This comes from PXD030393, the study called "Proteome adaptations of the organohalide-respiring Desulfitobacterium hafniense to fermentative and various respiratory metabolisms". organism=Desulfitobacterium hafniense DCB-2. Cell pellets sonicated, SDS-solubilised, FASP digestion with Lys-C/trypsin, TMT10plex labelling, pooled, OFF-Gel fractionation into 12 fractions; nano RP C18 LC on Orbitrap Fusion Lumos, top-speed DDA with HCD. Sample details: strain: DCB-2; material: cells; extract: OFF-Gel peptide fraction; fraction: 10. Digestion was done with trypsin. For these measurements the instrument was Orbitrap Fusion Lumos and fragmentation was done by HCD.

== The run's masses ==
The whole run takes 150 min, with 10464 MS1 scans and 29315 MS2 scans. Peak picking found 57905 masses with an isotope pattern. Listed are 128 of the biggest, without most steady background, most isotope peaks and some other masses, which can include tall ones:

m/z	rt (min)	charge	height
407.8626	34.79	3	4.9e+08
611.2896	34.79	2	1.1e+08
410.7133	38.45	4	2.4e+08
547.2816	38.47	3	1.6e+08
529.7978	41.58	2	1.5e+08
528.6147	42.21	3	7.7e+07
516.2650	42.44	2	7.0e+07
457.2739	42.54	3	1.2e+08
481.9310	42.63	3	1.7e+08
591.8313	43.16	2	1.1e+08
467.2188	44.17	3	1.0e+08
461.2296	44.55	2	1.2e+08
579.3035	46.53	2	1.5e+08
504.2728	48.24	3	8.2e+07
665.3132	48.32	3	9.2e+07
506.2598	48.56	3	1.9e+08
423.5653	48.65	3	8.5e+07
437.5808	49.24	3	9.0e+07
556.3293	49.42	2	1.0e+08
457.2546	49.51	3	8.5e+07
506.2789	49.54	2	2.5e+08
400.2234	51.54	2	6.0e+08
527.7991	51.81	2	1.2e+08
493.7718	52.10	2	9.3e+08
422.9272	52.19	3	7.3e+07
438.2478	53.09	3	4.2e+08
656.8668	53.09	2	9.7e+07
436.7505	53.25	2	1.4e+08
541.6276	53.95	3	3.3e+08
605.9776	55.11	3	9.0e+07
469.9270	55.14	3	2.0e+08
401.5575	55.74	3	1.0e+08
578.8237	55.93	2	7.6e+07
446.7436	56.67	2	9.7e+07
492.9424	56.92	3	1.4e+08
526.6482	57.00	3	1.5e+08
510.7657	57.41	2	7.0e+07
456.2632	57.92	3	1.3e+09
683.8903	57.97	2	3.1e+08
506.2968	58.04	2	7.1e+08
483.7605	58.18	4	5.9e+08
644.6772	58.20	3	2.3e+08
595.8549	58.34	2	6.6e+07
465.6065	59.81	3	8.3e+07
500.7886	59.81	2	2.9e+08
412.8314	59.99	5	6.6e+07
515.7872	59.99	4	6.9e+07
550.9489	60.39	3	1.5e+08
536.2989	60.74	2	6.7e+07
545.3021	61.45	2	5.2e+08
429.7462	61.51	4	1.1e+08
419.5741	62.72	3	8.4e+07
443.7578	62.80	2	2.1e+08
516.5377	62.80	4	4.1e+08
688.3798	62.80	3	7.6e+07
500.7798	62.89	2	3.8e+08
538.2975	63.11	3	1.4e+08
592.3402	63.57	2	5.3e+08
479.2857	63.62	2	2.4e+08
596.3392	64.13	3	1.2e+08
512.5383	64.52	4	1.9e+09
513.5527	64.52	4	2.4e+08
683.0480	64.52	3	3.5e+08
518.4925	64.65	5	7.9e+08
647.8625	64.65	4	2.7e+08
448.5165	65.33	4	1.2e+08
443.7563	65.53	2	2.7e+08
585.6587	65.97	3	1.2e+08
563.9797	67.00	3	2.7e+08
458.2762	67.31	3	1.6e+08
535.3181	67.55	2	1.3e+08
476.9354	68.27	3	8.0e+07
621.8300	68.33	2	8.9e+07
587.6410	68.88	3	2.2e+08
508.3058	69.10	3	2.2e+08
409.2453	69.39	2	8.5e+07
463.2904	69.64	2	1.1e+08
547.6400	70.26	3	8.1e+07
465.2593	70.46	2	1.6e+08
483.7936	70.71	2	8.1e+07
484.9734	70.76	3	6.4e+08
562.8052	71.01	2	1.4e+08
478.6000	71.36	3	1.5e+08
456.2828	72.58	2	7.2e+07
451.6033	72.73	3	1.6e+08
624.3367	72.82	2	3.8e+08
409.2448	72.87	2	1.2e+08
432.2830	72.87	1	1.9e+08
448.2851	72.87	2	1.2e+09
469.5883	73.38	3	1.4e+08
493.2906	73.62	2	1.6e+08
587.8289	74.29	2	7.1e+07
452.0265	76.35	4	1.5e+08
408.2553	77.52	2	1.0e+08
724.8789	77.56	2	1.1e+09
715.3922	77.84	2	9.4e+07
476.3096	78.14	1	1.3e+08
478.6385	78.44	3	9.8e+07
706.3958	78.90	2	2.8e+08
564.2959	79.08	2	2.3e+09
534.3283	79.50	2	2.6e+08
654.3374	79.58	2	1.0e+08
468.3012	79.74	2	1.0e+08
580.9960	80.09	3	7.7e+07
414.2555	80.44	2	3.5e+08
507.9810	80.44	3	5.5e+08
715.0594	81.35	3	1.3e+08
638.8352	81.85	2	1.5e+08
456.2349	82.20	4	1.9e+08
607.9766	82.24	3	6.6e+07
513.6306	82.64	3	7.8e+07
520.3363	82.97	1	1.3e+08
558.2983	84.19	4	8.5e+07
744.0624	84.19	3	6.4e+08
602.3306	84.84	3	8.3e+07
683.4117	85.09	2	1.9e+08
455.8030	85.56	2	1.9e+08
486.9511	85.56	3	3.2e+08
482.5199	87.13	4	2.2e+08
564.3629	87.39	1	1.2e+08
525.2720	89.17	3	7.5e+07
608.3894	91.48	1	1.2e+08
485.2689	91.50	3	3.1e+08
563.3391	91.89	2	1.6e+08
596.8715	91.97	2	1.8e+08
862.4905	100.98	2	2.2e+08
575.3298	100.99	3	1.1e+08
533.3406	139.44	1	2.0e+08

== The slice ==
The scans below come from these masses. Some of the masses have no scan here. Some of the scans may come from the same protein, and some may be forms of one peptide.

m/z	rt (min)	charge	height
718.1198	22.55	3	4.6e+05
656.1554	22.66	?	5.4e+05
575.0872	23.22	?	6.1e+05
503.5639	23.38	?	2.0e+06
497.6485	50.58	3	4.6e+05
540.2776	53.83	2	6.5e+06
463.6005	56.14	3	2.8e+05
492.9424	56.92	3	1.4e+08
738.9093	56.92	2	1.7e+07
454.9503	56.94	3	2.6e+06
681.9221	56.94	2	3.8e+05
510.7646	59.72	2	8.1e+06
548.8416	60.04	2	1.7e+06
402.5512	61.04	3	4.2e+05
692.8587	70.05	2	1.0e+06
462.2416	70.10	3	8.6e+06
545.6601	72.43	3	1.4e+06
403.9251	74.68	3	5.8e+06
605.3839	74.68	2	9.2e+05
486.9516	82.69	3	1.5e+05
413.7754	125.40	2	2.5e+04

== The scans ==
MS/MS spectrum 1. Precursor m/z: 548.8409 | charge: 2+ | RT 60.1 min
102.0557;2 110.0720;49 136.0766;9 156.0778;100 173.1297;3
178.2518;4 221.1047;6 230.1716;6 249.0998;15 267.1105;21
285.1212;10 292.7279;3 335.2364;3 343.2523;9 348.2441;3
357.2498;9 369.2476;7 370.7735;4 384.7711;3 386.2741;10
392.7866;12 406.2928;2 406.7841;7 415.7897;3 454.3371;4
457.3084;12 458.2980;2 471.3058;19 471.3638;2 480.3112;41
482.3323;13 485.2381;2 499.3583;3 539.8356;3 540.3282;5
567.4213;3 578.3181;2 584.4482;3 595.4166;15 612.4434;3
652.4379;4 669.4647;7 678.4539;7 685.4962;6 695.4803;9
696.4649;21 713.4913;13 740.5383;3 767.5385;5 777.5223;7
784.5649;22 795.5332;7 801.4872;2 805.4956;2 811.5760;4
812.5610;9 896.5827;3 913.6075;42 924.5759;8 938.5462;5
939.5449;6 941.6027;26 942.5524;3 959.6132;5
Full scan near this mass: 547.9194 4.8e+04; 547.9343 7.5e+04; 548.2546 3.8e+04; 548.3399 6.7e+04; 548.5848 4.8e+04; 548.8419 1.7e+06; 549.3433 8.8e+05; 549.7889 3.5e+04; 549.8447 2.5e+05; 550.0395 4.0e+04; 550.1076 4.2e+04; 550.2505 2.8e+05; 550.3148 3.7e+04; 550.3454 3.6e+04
Fragment annotation: {"156.0778": "y(1)", "285.1212": "y(2)", "485.2381": "y(4)", "386.2741": "b(1)", "499.3583": "b(2)", "612.4434": "b(3)", "713.4913": "b(4)", "357.2498": "b(4) 2+", "812.5610": "b(5)", "406.7841": "b(5) 2+", "941.6027": "b(6)", "471.3058": "b(6) 2+", "267.1105": "y(2)-H2O", "482.3323": "b(2)-NH3", "595.4166": "b(3)-NH3", "695.4803": "b(4)-H2O", "696.4649": "b(4)-NH3", "348.2441": "b(4)-H2O 2+", "795.5332": "b(5)-NH3", "924.5759": "b(6)-NH3", "471.3638": "a(2)", "584.4482": "a(3)", "685.4962": "a(4)", "784.5649": "a(5)", "913.6075": "a(6)", "539.8356": "parent-H2O 2+", "540.3282": "parent-NH3 2+", "102.0557": "imm E", "110.0720": "imm H", "230.1716": "tag ion"}
Proposed peptide: [TMT6plex]-RLITVEH
Conf.: near certain, 99%
Protein: Polyribonucleotide nucleotidyltransferase (pnp, B8FR00)

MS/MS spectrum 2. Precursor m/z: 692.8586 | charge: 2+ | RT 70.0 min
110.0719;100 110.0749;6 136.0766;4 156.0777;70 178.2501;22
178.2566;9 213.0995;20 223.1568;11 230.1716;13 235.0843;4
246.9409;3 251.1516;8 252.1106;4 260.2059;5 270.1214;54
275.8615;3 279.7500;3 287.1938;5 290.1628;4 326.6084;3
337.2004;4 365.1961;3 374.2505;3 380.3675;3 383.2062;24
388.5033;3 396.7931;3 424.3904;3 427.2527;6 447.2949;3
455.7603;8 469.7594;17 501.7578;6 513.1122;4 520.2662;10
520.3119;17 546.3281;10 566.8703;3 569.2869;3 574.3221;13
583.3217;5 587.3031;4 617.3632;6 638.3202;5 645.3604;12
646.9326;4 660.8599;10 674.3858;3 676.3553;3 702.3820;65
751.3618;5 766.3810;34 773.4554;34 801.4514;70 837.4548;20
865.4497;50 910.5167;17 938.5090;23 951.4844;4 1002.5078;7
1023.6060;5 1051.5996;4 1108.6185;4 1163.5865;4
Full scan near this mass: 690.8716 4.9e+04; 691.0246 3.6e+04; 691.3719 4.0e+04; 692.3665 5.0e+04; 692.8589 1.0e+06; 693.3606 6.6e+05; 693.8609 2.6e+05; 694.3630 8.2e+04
Fragment annotation: {"156.0777": "y(1)", "213.0995": "y(2)", "270.1214": "y(3)", "383.2062": "y(4)", "520.2662": "y(5)", "676.3553": "y(7)", "951.4844": "y(10)", "287.1938": "b(1)", "638.3202": "b(4)", "766.3810": "b(6)", "865.4497": "b(7)", "1002.5078": "b(8)", "501.7578": "b(8) 2+", "252.1106": "y(3)-H2O", "365.1961": "y(4)-H2O", "427.2527": "b(3)-CH4SO", "574.3221": "b(4)-CH4SO", "645.3604": "b(5)-CH4SO", "702.3820": "b(6)-CH4SO", "801.4514": "b(7)-CH4SO", "938.5090": "b(8)-CH4SO", "1051.5996": "b(9)-CH4SO", "1108.6185": "b(10)-CH4SO", "837.4548": "a(7)", "660.8599": "parent-CH4SO 2+", "223.1568": "int HI-CO", "251.1516": "int HI", "110.0719": "imm H", "230.1716": "tag ion"}
Proposed peptide: [TMT6plex]-GM[Oxidation]GFAGVHIGGH
Conf.: near certain, 99%
Protein: Methylenetetrahydrofolate reductase (Dhaf_0077, B8FY41)

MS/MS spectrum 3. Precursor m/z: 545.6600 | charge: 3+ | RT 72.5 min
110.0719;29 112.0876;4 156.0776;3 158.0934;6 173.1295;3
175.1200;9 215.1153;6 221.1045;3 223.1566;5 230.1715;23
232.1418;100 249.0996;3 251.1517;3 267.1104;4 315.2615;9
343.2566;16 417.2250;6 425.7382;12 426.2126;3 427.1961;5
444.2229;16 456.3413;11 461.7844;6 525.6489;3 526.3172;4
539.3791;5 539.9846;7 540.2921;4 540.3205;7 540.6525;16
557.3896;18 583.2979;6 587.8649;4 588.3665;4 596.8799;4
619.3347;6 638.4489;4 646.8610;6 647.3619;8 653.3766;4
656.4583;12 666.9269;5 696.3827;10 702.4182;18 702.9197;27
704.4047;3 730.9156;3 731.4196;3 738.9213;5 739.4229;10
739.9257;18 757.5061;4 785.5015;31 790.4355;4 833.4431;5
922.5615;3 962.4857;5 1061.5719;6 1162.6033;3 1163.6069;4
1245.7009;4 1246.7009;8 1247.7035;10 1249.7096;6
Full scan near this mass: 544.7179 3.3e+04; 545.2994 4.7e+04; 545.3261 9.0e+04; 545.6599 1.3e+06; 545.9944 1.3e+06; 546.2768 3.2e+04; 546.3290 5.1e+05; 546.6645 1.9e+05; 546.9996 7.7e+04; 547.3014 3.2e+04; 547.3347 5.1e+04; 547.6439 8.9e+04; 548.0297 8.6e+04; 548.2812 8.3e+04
Fragment annotation: {"175.1200": "y(1)", "232.1418": "y(2)", "444.2229": "y(4)", "425.7382": "y(7) 2+", "646.8610": "y(11) 2+", "343.2566": "b(1)", "456.3413": "b(2)", "557.3896": "b(3)", "656.4583": "b(4)", "785.5015": "b(5)", "922.5615": "b(6)", "461.7844": "b(6) 2+", "702.4182": "b(10) 2+", "158.0934": "y(1)-NH3", "215.1153": "y(2)-NH3", "426.2126": "y(4)-H2O", "427.1961": "y(4)-NH3", "583.2979": "y(5)-NH3", "696.3827": "y(6)-NH3", "833.4431": "y(7)-NH3", "417.2250": "y(7)-NH3 2+", "962.4857": "y(8)-NH3", "1162.6033": "y(10)-NH3", "539.3791": "b(3)-H2O", "638.4489": "b(4)-H2O", "587.8649": "b(8)-NH3 2+", "315.2615": "a(1)", "757.5061": "a(5)", "539.9846": "parent-NH3 3+", "223.1566": "int HI-CO", "249.0996": "int EH-H2O", "251.1517": "int HI", "267.1104": "int EH", "110.0719": "imm H", "112.0876": "imm R-NH3", "230.1715": "tag ion", "540.3205": "parent-NH3 3+ isotope", "588.3665": "b(8)-NH3 2+ isotope", "647.3619": "y(11) 2+ isotope", "702.9197": "b(10) 2+ isotope", "1163.6069": "y(10)-NH3 isotope"}
Proposed peptide: [TMT6plex]-LITVEHIRPDGR
Conf.: near certain, 99%
Protein: Polyribonucleotide nucleotidyltransferase (pnp, B8FR00)

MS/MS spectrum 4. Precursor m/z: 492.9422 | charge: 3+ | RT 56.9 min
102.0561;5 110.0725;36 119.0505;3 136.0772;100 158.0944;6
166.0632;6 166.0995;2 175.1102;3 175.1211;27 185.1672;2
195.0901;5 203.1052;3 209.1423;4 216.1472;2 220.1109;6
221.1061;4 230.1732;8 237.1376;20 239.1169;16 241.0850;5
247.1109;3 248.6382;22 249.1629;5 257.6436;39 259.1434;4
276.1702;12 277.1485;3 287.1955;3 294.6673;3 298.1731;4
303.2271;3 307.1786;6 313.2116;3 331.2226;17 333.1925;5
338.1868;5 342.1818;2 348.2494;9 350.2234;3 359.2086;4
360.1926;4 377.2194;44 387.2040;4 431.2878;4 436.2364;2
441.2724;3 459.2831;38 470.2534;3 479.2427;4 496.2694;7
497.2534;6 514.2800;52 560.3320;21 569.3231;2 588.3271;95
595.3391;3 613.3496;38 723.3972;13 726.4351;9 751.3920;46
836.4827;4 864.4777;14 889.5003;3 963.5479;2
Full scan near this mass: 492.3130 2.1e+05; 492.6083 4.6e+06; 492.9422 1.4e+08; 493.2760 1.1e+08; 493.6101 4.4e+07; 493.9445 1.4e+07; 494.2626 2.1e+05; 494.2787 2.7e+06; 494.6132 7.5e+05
Fragment annotation: {"175.1211": "y(1)", "276.1702": "y(2)", "377.2194": "y(3)", "514.2800": "y(4)", "257.6436": "y(4) 2+", "613.3496": "y(5)", "307.1786": "y(5) 2+", "726.4351": "y(6)", "889.5003": "y(7)", "331.2226": "b(1)", "459.2831": "b(2)", "588.3271": "b(3)", "751.3920": "b(4)", "864.4777": "b(5)", "963.5479": "b(6)", "158.0944": "y(1)-NH3", "259.1434": "y(2)-NH3", "359.2086": "y(3)-H2O", "360.1926": "y(3)-NH3", "496.2694": "y(4)-H2O", "497.2534": "y(4)-NH3", "248.6382": "y(4)-H2O 2+", "595.3391": "y(5)-H2O", "298.1731": "y(5)-H2O 2+", "441.2724": "b(2)-H2O", "303.2271": "a(1)", "431.2878": "a(2)", "560.3320": "a(3)", "723.3972": "a(4)", "836.4827": "a(5)", "175.1102": "int TT-CO", "203.1052": "int TT", "209.1423": "int VH-CO", "221.1061": "int HT-H2O", "237.1376": "int VH", "239.1169": "int HT", "338.1868": "int VHT", "350.2234": "int IVH", "102.0561": "imm E", "110.0725": "imm H", "136.0772": "imm Y", "230.1732": "tag ion"}
Proposed peptide: [TMT6plex]-TQEYIVHTTR
Conf.: near certain, 99%
Protein: Rhodanese domain protein (Dhaf_1508, B8FP35)

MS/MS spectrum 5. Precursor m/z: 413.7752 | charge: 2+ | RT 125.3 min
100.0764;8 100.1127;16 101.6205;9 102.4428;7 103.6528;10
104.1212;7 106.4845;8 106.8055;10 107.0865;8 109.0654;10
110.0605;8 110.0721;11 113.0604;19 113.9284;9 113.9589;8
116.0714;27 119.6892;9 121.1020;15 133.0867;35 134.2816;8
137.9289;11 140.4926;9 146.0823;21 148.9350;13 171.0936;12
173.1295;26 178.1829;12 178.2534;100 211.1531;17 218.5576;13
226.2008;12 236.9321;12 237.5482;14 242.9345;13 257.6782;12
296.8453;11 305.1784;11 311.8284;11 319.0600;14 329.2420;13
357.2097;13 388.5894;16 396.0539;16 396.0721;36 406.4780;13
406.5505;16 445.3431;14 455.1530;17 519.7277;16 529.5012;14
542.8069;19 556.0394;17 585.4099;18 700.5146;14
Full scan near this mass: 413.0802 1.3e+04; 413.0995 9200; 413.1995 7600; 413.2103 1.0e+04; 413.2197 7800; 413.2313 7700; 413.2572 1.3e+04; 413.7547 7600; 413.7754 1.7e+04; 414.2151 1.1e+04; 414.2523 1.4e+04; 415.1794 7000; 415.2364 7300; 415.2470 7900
Fragment annotation: no assignments
Proposed peptide: not identified

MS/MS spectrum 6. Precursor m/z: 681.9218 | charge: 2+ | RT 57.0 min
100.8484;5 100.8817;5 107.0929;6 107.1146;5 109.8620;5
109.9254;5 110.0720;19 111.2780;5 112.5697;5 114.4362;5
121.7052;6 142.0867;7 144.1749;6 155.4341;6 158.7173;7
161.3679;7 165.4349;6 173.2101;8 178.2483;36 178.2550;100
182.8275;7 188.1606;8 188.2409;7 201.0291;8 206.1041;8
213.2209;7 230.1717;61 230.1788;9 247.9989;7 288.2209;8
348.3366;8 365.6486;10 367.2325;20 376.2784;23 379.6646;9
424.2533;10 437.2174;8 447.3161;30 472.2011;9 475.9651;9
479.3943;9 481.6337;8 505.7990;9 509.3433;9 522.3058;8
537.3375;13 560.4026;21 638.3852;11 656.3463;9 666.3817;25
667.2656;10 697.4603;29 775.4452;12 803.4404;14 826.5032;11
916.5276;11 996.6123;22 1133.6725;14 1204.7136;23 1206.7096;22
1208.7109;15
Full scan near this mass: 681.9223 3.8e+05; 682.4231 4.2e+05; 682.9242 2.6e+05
Fragment annotation: {"376.2784": "y(1)", "447.3161": "y(2)", "560.4026": "y(3)", "697.4603": "y(4)", "826.5032": "y(5)", "996.6123": "y(7)", "367.2325": "b(1)", "424.2533": "b(2)", "537.3375": "b(3)", "666.3817": "b(4)", "803.4404": "b(5)", "916.5276": "b(6)", "509.3433": "a(3)", "638.3852": "a(4)", "775.4452": "a(5)", "437.2174": "int GLEH", "110.0720": "imm H", "230.1717": "tag ion"}
Proposed peptide: [TMT6plex]-HGLEHLAK[TMT6plex]
Conf.: near certain, 99%
Protein: Methylenetetrahydrofolate reductase (Dhaf_0077, B8FY41)

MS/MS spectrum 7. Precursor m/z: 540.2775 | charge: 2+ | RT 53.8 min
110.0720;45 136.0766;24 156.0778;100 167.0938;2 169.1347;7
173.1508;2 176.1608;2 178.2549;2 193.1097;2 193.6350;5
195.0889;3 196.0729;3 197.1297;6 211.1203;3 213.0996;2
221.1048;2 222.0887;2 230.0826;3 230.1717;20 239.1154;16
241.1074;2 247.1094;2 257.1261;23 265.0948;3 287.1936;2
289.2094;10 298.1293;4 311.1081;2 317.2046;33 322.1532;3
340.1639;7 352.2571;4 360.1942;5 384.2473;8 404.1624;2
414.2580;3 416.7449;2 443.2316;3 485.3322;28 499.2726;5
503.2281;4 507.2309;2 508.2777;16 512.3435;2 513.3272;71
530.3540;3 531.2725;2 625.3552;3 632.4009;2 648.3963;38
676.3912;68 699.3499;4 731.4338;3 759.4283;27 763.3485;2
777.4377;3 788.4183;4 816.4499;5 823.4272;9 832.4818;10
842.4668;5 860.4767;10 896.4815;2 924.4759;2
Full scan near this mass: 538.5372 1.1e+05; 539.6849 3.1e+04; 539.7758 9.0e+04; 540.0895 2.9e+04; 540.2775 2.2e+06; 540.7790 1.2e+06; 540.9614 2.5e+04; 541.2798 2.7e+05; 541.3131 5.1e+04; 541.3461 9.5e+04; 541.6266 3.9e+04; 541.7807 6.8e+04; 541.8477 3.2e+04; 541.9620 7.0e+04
Fragment annotation: {"156.0778": "y(1)", "257.1261": "y(2)", "404.1624": "y(3)", "763.3485": "y(6)", "317.2046": "b(1)", "414.2580": "b(2)", "513.3272": "b(3)", "676.3912": "b(4)", "823.4272": "b(5)", "924.4759": "b(6)", "239.1154": "y(2)-H2O", "340.1639": "y(3)-CH4SO", "503.2281": "y(4)-CH4SO", "699.3499": "y(6)-CH4SO", "759.4283": "b(5)-CH4SO", "860.4767": "b(6)-CH4SO", "289.2094": "a(1)", "485.3322": "a(3)", "648.3963": "a(4)", "896.4815": "a(6)", "508.2777": "parent-CH4SO 2+", "531.2725": "parent-H2O 2+", "169.1347": "int PV-CO", "197.1297": "int PV", "311.1081": "int YM[Oxidation]", "360.1942": "int PVY", "507.2309": "int PVYM[Oxidation]", "110.0720": "imm H", "136.0766": "imm Y", "230.1717": "tag ion"}
Proposed peptide: [TMT6plex]-SPVYM[Oxidation]TH
Conf.: near certain, 98%
Protein: Transcriptional regulator, Crp/Fnr family (Dhaf_1507, B8FP34)

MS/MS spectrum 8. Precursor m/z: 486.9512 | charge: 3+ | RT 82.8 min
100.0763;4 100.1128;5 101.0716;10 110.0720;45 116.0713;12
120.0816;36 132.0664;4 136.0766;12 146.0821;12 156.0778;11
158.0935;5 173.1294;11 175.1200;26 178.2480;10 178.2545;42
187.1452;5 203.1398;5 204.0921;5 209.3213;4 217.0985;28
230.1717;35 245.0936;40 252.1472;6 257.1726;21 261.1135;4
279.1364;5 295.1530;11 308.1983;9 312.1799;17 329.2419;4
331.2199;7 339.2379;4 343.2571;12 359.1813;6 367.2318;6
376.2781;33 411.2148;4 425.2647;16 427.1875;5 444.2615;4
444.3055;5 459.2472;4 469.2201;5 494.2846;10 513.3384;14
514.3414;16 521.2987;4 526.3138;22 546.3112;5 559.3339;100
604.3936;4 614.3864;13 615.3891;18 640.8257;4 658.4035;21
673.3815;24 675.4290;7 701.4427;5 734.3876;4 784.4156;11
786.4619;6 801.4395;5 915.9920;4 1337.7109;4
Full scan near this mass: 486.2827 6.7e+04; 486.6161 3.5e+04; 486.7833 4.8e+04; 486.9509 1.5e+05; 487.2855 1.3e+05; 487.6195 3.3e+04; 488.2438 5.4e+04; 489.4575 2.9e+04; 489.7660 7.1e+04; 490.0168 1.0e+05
Fragment annotation: {"175.1200": "y(1)", "312.1799": "y(2)", "425.2647": "y(3)", "526.3138": "y(4)", "673.3815": "y(5)", "801.4395": "y(6)", "343.2571": "b(1)", "444.3055": "b(2)", "559.3339": "b(3)", "658.4035": "b(4)", "786.4619": "b(5)", "158.0935": "y(1)-NH3", "295.1530": "y(2)-NH3", "784.4156": "y(6)-NH3", "101.0716": "imm Q", "110.0720": "imm H", "120.0816": "imm F", "230.1717": "tag ion"}
Proposed peptide: [TMT6plex]-ITDVQFTIHR
Conf.: near certain, 99%
Protein: Preprotein translocase subunit SecA (Dhaf_4853, B8G0B2)

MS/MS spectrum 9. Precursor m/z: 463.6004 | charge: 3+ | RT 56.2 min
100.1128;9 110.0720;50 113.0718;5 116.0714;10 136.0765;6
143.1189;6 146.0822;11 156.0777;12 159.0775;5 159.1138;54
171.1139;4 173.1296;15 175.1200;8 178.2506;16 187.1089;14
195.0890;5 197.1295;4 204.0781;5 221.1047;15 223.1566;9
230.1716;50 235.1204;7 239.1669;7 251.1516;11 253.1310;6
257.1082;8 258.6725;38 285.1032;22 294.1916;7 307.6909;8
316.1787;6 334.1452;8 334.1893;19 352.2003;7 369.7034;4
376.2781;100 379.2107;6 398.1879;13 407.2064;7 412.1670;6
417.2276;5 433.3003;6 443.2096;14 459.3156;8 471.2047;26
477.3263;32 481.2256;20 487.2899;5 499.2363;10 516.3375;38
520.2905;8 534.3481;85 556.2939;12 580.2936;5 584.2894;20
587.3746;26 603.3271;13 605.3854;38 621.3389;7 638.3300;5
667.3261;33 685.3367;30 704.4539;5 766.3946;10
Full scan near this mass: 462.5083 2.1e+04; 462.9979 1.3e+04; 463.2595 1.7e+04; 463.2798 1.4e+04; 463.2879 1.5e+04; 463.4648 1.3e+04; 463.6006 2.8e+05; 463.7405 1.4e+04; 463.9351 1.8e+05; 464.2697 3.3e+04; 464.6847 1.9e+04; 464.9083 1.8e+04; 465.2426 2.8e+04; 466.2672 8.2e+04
Fragment annotation: {"376.2781": "y(1)", "477.3263": "y(2)", "239.1669": "y(2) 2+", "534.3481": "y(3)", "605.3854": "y(4)", "704.4539": "y(5)", "187.1089": "b(2)", "334.1452": "b(3)", "471.2047": "b(4)", "584.2894": "b(5)", "685.3367": "b(6)", "459.3156": "y(2)-H2O", "516.3375": "y(3)-H2O", "258.6725": "y(3)-H2O 2+", "587.3746": "y(4)-H2O", "294.1916": "y(4)-H2O 2+", "407.2064": "b(4)-CH4SO", "520.2905": "b(5)-CH4SO", "621.3389": "b(6)-CH4SO", "667.3261": "b(6)-H2O", "766.3946": "b(7)-H2O", "159.1138": "a(2)", "443.2096": "a(4)", "556.2939": "a(5)", "143.1189": "int VA-CO", "159.0775": "int GT", "171.1139": "int VA", "223.1566": "int HL-CO", "251.1516": "int HL", "257.1082": "int M[Oxidation]H-CO", "285.1032": "int M[Oxidation]H", "334.1893": "int HLT-H2O", "352.2003": "int HLT", "398.1879": "int M[Oxidation]HL", "499.2363": "int M[Oxidation]HLT", "110.0720": "imm H", "230.1716": "tag ion"}
Proposed peptide: SVM[Oxidation]HLTVAGTK[TMT6plex]
Conf.: very likely, 95%
Protein: Polyribonucleotide nucleotidyltransferase (pnp, B8FR00)

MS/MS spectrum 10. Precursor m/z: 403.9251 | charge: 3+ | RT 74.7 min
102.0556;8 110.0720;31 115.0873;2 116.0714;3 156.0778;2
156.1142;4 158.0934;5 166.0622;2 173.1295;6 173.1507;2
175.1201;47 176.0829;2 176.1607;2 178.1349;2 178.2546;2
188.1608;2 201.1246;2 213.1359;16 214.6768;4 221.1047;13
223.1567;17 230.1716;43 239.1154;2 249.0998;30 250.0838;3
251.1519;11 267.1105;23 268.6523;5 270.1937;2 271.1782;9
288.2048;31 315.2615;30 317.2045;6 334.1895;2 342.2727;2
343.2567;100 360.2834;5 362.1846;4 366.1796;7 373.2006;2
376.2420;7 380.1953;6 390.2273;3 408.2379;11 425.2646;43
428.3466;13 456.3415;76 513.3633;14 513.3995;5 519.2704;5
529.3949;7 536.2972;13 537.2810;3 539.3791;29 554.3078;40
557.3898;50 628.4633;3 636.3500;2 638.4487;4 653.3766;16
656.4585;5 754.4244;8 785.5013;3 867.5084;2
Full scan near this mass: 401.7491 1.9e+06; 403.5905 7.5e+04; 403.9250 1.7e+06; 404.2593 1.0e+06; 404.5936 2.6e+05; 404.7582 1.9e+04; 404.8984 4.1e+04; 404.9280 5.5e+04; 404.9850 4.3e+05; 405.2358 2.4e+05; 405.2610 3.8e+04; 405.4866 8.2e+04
Against scan 3, the neutral mass is about 425.20 Da lighter. Shared peaks include scan 3's b(1), b(2), b(3), b(4), b(5) and y(1). Shifted by that mass, divided by the ion's charge: that scan's y(7) 2+ to 213.1359 (y(3) 2+ here).
Fragment annotation: {"175.1201": "y(1)", "288.2048": "y(2)", "425.2646": "y(3)", "213.1359": "y(3) 2+", "554.3078": "y(4)", "653.3766": "y(5)", "754.4244": "y(6)", "867.5084": "y(7)", "343.2567": "b(1)", "456.3415": "b(2)", "557.3898": "b(3)", "656.4585": "b(4)", "785.5013": "b(5)", "158.0934": "y(1)-NH3", "270.1937": "y(2)-H2O", "271.1782": "y(2)-NH3", "408.2379": "y(3)-NH3", "536.2972": "y(4)-H2O", "537.2810": "y(4)-NH3", "268.6523": "y(4)-H2O 2+", "636.3500": "y(5)-NH3", "539.3791": "b(3)-H2O", "638.4487": "b(4)-H2O", "315.2615": "a(1)", "428.3466": "a(2)", "529.3949": "a(3)", "628.4633": "a(4)", "173.1295": "int TV-CO", "201.1246": "int TV", "223.1567": "int HI-CO", "239.1154": "int EH-CO", "249.0998": "int EH-H2O", "251.1519": "int HI", "267.1105": "int EH", "362.1846": "int EHI-H2O", "366.1796": "int VEH", "380.1953": "int EHI", "102.0556": "imm E", "110.0720": "imm H", "230.1716": "tag ion"}
Proposed peptide: [TMT6plex]-LITVEHIR
Conf.: near certain, 99%
Protein: Polyribonucleotide nucleotidyltransferase (pnp, B8FR00)

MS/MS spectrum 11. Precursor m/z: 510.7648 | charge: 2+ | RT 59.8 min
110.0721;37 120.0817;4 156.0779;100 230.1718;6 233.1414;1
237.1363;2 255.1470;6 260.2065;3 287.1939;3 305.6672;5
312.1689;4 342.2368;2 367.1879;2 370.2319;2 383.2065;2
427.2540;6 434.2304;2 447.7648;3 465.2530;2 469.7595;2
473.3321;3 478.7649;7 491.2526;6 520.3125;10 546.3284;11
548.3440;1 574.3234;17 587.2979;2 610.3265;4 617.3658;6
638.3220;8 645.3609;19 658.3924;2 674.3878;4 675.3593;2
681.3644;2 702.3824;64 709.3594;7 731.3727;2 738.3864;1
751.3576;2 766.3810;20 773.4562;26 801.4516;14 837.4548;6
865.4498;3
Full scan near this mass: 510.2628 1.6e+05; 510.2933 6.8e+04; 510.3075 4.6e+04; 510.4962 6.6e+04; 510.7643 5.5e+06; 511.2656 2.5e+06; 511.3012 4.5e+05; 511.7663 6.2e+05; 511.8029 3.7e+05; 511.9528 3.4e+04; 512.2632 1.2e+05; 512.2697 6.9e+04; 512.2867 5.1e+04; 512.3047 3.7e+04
Relative to scan 2, the neutral mass is about 364.19 Da lighter. Shared peaks include scan 2's b(1), b(4), b(6), b(7) and y(1). Shifted by that mass: that scan's y(7) to 312.1689 (y(3) here), y(10) to 587.2979 (y(6) here).
Fragment annotation: {"156.0779": "y(1)", "255.1470": "y(2)", "312.1689": "y(3)", "383.2065": "y(4)", "587.2979": "y(6)", "287.1939": "b(1)", "434.2304": "b(2)", "491.2526": "b(3)", "638.3220": "b(4)", "709.3594": "b(5)", "766.3810": "b(6)", "865.4498": "b(7)", "237.1363": "y(2)-H2O", "370.2319": "b(2)-CH4SO", "427.2540": "b(3)-CH4SO", "574.3234": "b(4)-CH4SO", "645.3609": "b(5)-CH4SO", "702.3824": "b(6)-CH4SO", "801.4516": "b(7)-CH4SO", "610.3265": "a(4)", "681.3644": "a(5)", "738.3864": "a(6)", "837.4548": "a(7)", "478.7649": "parent-CH4SO 2+", "110.0721": "imm H", "120.0817": "imm F", "230.1718": "tag ion"}
Proposed peptide: [TMT6plex]-GM[Oxidation]GFAGVH
Conf.: near certain, 99%
Protein: Methylenetetrahydrofolate reductase (Dhaf_0077, B8FY41)

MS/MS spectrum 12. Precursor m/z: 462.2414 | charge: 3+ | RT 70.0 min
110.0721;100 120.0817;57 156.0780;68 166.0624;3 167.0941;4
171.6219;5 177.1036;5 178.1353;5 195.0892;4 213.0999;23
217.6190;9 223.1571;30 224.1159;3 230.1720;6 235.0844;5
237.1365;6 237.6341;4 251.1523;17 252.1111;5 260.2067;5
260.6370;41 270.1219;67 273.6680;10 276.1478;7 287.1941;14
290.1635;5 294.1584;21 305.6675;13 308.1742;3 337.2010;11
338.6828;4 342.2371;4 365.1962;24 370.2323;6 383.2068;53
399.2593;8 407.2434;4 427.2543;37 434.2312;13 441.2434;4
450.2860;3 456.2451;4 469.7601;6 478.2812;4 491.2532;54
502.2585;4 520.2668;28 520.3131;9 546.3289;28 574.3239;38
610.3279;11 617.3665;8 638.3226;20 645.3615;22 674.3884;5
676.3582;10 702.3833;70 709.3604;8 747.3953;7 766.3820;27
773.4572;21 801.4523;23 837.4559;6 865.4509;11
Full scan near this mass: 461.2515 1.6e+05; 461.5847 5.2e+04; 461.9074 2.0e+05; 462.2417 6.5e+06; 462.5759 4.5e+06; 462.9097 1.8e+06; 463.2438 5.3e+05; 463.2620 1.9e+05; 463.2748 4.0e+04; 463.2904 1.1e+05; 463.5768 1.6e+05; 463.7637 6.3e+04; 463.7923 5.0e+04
The same neutral mass as scan 2, in a different charge state and at about the same time. Shared peaks include that scan's b(6), b(7), y(1), y(2), y(3), y(4), y(5) and y(7).
Fragment annotation: {"156.0780": "y(1)", "213.0999": "y(2)", "270.1219": "y(3)", "383.2068": "y(4)", "520.2668": "y(5)", "260.6370": "y(5) 2+", "676.3582": "y(7)", "338.6828": "y(7) 2+", "747.3953": "y(8)", "287.1941": "b(1)", "434.2312": "b(2)", "491.2532": "b(3)", "638.3226": "b(4)", "709.3604": "b(5)", "766.3820": "b(6)", "865.4509": "b(7)", "195.0892": "y(2)-H2O", "252.1111": "y(3)-H2O", "365.1962": "y(4)-H2O", "370.2323": "b(2)-CH4SO", "427.2543": "b(3)-CH4SO", "574.3239": "b(4)-CH4SO", "645.3615": "b(5)-CH4SO", "702.3833": "b(6)-CH4SO", "801.4523": "b(7)-CH4SO", "610.3279": "a(4)", "837.4559": "a(7)", "223.1571": "int HI-CO", "237.1365": "int VH", "251.1523": "int HI", "294.1584": "int GVH", "308.1742": "int HIG", "407.2434": "int GVHI", "110.0721": "imm H", "120.0817": "imm F", "230.1720": "tag ion"}
Proposed peptide: [TMT6plex]-GM[Oxidation]GFAGVHIGGH
Conf.: near certain, 99%
Protein: Methylenetetrahydrofolate reductase (Dhaf_0077, B8FY41)

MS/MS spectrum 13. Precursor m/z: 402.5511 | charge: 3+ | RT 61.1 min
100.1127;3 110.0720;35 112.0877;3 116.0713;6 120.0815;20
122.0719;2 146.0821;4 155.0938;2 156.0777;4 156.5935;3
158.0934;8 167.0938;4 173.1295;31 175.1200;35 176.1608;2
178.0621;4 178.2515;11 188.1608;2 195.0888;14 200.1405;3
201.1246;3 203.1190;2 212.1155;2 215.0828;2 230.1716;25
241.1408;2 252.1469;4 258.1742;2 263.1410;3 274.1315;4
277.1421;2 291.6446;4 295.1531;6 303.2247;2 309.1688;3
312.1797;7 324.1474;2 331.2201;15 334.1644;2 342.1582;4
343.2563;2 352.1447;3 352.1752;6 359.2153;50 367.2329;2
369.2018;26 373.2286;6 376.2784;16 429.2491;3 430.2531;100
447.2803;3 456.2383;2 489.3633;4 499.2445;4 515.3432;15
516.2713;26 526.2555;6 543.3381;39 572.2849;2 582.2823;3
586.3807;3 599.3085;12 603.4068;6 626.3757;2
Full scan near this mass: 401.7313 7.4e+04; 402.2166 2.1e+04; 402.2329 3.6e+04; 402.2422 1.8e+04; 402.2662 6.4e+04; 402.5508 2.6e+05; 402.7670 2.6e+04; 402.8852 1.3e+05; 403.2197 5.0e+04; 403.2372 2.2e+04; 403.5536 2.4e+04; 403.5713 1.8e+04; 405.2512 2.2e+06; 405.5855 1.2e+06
Fragment annotation: {"175.1200": "y(1)", "312.1797": "y(2)", "156.5935": "y(2) 2+", "369.2018": "y(3)", "516.2713": "y(4)", "359.2153": "b(1)", "430.2531": "b(2)", "543.3381": "b(3)", "158.0934": "y(1)-NH3", "295.1531": "y(2)-NH3", "352.1752": "y(3)-NH3", "499.2445": "y(4)-NH3", "599.3085": "y(5)-CH4SO", "626.3757": "b(4)-CH4SO", "331.2201": "a(1)", "515.3432": "a(3)", "167.0938": "int GH-CO", "195.0888": "int GH", "342.1582": "int FGH", "110.0720": "imm H", "112.0877": "imm R-NH3", "120.0815": "imm F", "230.1716": "tag ion"}
Proposed peptide: [TMT6plex]-EAIM[Oxidation]FGHR
Conf.: near certain, 99%
Protein: Polyribonucleotide nucleotidyltransferase (pnp, B8FR00)

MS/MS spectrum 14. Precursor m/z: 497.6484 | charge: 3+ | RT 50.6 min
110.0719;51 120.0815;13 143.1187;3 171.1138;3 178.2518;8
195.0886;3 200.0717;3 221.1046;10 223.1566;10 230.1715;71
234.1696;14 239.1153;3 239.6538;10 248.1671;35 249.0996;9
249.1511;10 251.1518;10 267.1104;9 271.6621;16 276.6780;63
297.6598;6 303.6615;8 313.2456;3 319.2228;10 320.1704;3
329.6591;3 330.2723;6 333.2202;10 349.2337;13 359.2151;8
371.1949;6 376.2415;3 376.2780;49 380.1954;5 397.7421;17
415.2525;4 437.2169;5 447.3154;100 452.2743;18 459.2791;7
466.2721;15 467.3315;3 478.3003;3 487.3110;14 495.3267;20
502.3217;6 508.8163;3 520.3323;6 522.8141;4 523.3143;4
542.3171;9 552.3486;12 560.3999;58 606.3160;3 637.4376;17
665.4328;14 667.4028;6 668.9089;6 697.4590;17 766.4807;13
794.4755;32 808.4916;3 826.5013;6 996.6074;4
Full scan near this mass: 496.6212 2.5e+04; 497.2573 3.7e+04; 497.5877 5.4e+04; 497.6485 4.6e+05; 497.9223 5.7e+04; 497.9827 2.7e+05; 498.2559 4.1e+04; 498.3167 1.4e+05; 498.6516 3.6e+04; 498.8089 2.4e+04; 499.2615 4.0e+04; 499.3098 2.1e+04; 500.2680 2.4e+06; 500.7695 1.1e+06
Relative to scan 6, the neutral mass is about 128.09 Da heavier. The peaks in common include that scan's y(1), y(2), y(3), y(4), y(5) and y(7). Moved by the same mass: scan 6's b(1) to 495.3267 (b(2) here), b(2) to 552.3486 (b(3) here), b(3) to 665.4328 (b(4) here), b(4) to 794.4755 (b(5) here).
Fragment annotation: {"376.2780": "y(1)", "447.3154": "y(2)", "560.3999": "y(3)", "697.4590": "y(4)", "349.2337": "y(4) 2+", "826.5013": "y(5)", "996.6074": "y(7)", "495.3267": "b(2)", "248.1671": "b(2) 2+", "552.3486": "b(3)", "276.6780": "b(3) 2+", "665.4328": "b(4)", "333.2202": "b(4) 2+", "794.4755": "b(5)", "397.7421": "b(5) 2+", "466.2721": "b(6) 2+", "522.8141": "b(7) 2+", "808.4916": "y(5)-H2O", "478.3003": "b(2)-NH3", "239.6538": "b(2)-NH3 2+", "330.2723": "a(1)", "467.3315": "a(2)", "637.4376": "a(4)", "766.4807": "a(5)", "143.1187": "int GL-CO", "171.1138": "int GL", "195.0886": "int HG", "223.1566": "int HL-CO", "239.1153": "int EH-CO", "249.0996": "int EH-H2O", "251.1518": "int HL", "267.1104": "int EH", "380.1954": "int LEH", "437.2169": "int HGLE", "110.0719": "imm H", "230.1715": "tag ion", "523.3143": "b(7) 2+ isotope"}
Proposed peptide: [TMT6plex]-KHGLEHLAK[TMT6plex]
Conf.: toss-up, 50%
Not ruled out: K[TMT6plex]HGLEHLAK[TMT6plex] (toss-up, 45%)
Protein: Methylenetetrahydrofolate reductase (Dhaf_0077, B8FY41)

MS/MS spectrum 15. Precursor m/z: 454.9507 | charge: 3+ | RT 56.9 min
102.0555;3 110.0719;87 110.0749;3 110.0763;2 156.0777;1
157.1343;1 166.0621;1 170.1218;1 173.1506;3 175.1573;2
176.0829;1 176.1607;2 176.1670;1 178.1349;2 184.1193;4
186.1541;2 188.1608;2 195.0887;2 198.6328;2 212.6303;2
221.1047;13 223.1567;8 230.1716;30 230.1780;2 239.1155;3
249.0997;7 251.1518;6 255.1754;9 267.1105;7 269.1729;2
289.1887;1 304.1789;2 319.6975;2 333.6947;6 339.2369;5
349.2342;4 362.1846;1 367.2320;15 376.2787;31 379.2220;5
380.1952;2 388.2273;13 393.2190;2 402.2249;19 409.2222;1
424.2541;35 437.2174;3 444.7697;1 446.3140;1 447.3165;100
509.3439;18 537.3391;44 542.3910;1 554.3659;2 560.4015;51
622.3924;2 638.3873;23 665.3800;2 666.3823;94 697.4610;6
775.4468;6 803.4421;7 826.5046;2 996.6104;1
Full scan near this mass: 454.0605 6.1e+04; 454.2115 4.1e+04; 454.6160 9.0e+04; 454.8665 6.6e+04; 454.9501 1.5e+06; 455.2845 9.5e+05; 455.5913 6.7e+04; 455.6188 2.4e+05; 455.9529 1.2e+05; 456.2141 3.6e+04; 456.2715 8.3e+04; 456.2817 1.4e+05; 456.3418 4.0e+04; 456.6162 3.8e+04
Same neutral mass as scan 6, in a different charge state and at about the same time. Shared peaks include scan 6's b(4), b(5), y(1), y(2), y(3), y(4), y(5) and y(7).
Fragment annotation: {"376.2787": "y(1)", "447.3165": "y(2)", "560.4015": "y(3)", "697.4610": "y(4)", "349.2342": "y(4) 2+", "826.5046": "y(5)", "996.6104": "y(7)", "367.2320": "b(1)", "184.1193": "b(1) 2+", "424.2541": "b(2)", "212.6303": "b(2) 2+", "537.3391": "b(3)", "269.1729": "b(3) 2+", "666.3823": "b(4)", "333.6947": "b(4) 2+", "803.4421": "b(5)", "402.2249": "b(5) 2+", "542.3910": "y(3)-H2O", "393.2190": "b(5)-H2O 2+", "339.2369": "a(1)", "509.3439": "a(3)", "638.3873": "a(4)", "775.4468": "a(5)", "223.1567": "int HL-CO", "239.1155": "int EH-CO", "249.0997": "int EH-H2O", "251.1518": "int HL", "267.1105": "int EH", "362.1846": "int LEH-H2O", "380.1952": "int LEH", "437.2174": "int GLEH", "102.0555": "imm E", "110.0719": "imm H", "230.1716": "tag ion"}
Proposed peptide: [TMT6plex]-HGLEHLAK[TMT6plex]
Conf.: near certain, 99%
Protein: Methylenetetrahydrofolate reductase (Dhaf_0077, B8FY41)

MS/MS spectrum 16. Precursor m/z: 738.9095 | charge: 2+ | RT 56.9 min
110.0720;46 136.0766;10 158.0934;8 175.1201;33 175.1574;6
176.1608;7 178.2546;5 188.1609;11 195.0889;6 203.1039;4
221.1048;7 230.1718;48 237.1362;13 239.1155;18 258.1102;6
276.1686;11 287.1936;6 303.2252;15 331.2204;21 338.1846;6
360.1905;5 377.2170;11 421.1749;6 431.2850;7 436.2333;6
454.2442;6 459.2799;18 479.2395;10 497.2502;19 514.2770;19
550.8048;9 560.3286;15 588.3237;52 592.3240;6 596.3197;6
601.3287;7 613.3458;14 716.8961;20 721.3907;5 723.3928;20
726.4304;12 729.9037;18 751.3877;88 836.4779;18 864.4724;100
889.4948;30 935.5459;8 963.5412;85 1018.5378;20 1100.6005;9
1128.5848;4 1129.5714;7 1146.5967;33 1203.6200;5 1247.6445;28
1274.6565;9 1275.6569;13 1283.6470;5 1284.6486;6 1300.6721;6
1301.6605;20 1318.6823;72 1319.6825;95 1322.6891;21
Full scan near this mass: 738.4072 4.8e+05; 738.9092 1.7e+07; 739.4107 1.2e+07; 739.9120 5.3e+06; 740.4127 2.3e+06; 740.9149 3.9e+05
The same neutral mass as scan 4, at another charge and at about the same time. Shared peaks include scan 4's b(6), y(1), y(2), y(3), y(4), y(5), y(6) and y(7).
Fragment annotation: {"175.1201": "y(1)", "276.1686": "y(2)", "377.2170": "y(3)", "514.2770": "y(4)", "613.3458": "y(5)", "726.4304": "y(6)", "889.4948": "y(7)", "1018.5378": "y(8)", "1146.5967": "y(9)", "331.2204": "b(1)", "459.2799": "b(2)", "588.3237": "b(3)", "751.3877": "b(4)", "864.4724": "b(5)", "963.5412": "b(6)", "1100.6005": "b(7)", "550.8048": "b(7) 2+", "601.3287": "b(8) 2+", "158.0934": "y(1)-NH3", "360.1905": "y(3)-NH3", "497.2502": "y(4)-NH3", "596.3197": "y(5)-NH3", "1128.5848": "y(9)-H2O", "1129.5714": "y(9)-NH3", "592.3240": "b(8)-H2O 2+", "303.2252": "a(1)", "431.2850": "a(2)", "560.3286": "a(3)", "723.3928": "a(4)", "836.4779": "a(5)", "935.5459": "a(6)", "729.9037": "parent-H2O 2+", "203.1039": "int TT", "221.1048": "int HT-H2O", "237.1362": "int VH", "239.1155": "int HT", "258.1102": "int QE", "338.1846": "int VHT", "421.1749": "int QEY", "110.0720": "imm H", "136.0766": "imm Y", "230.1718": "tag ion"}
Proposed peptide: [TMT6plex]-TQEYIVHTTR
Conf.: near certain, 99%
Protein: Rhodanese domain protein (Dhaf_1508, B8FP35)

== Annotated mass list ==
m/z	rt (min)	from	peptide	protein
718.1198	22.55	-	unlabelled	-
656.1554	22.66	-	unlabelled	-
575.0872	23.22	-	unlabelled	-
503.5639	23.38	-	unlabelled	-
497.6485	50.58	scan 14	[TMT6plex]-KHGLEHLAK[TMT6plex] (site uncertain)	Methylenetetrahydrofolate reductase (B8FY41)
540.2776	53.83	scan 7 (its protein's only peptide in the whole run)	[TMT6plex]-SPVYM[Oxidation]TH	Transcriptional regulator, Crp/Fnr family (B8FP34) (rests on one peptide)
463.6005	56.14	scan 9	SVM[Oxidation]HLTVAGTK[TMT6plex]	pnp
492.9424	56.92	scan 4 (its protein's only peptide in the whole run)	[TMT6plex]-TQEYIVHTTR	Rhodanese domain protein (B8FP35) (rests on one peptide)
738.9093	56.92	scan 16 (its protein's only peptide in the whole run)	[TMT6plex]-TQEYIVHTTR	Rhodanese domain protein (B8FP35) (rests on one peptide)
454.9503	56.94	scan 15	[TMT6plex]-HGLEHLAK[TMT6plex]	Methylenetetrahydrofolate reductase (B8FY41)
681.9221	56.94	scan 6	[TMT6plex]-HGLEHLAK[TMT6plex]	Methylenetetrahydrofolate reductase (B8FY41)
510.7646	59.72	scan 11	[TMT6plex]-GM[Oxidation]GFAGVH	Methylenetetrahydrofolate reductase (B8FY41)
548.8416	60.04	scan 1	[TMT6plex]-RLITVEH	pnp
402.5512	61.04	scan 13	[TMT6plex]-EAIM[Oxidation]FGHR	pnp
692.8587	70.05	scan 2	[TMT6plex]-GM[Oxidation]GFAGVHIGGH	Methylenetetrahydrofolate reductase (B8FY41)
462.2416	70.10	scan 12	[TMT6plex]-GM[Oxidation]GFAGVHIGGH	Methylenetetrahydrofolate reductase (B8FY41)
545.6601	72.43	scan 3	[TMT6plex]-LITVEHIRPDGR	pnp
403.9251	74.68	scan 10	[TMT6plex]-LITVEHIR	pnp
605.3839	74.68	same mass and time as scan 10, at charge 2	[TMT6plex]-LITVEHIR	pnp
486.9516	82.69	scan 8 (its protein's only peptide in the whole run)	[TMT6plex]-ITDVQFTIHR	Preprotein translocase subunit SecA (B8G0B2) (rests on one peptide)
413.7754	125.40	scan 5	unlabelled	-

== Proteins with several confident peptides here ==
- Scans 1, 3, 9, 10 and 13: 5 peptides of Polyribonucleotide nucleotidyltransferase (pnp, B8FR00). These scans cover residues 174-184, 204-211 and 312-324 of its 723 residues.
- Scans 2, 6, 11, 12, 14 and 15: 4 peptides of Methylenetetrahydrofolate reductase (Dhaf_0077, B8FY41). These scans cover residues 283-294 and 395-403 of its 523 residues.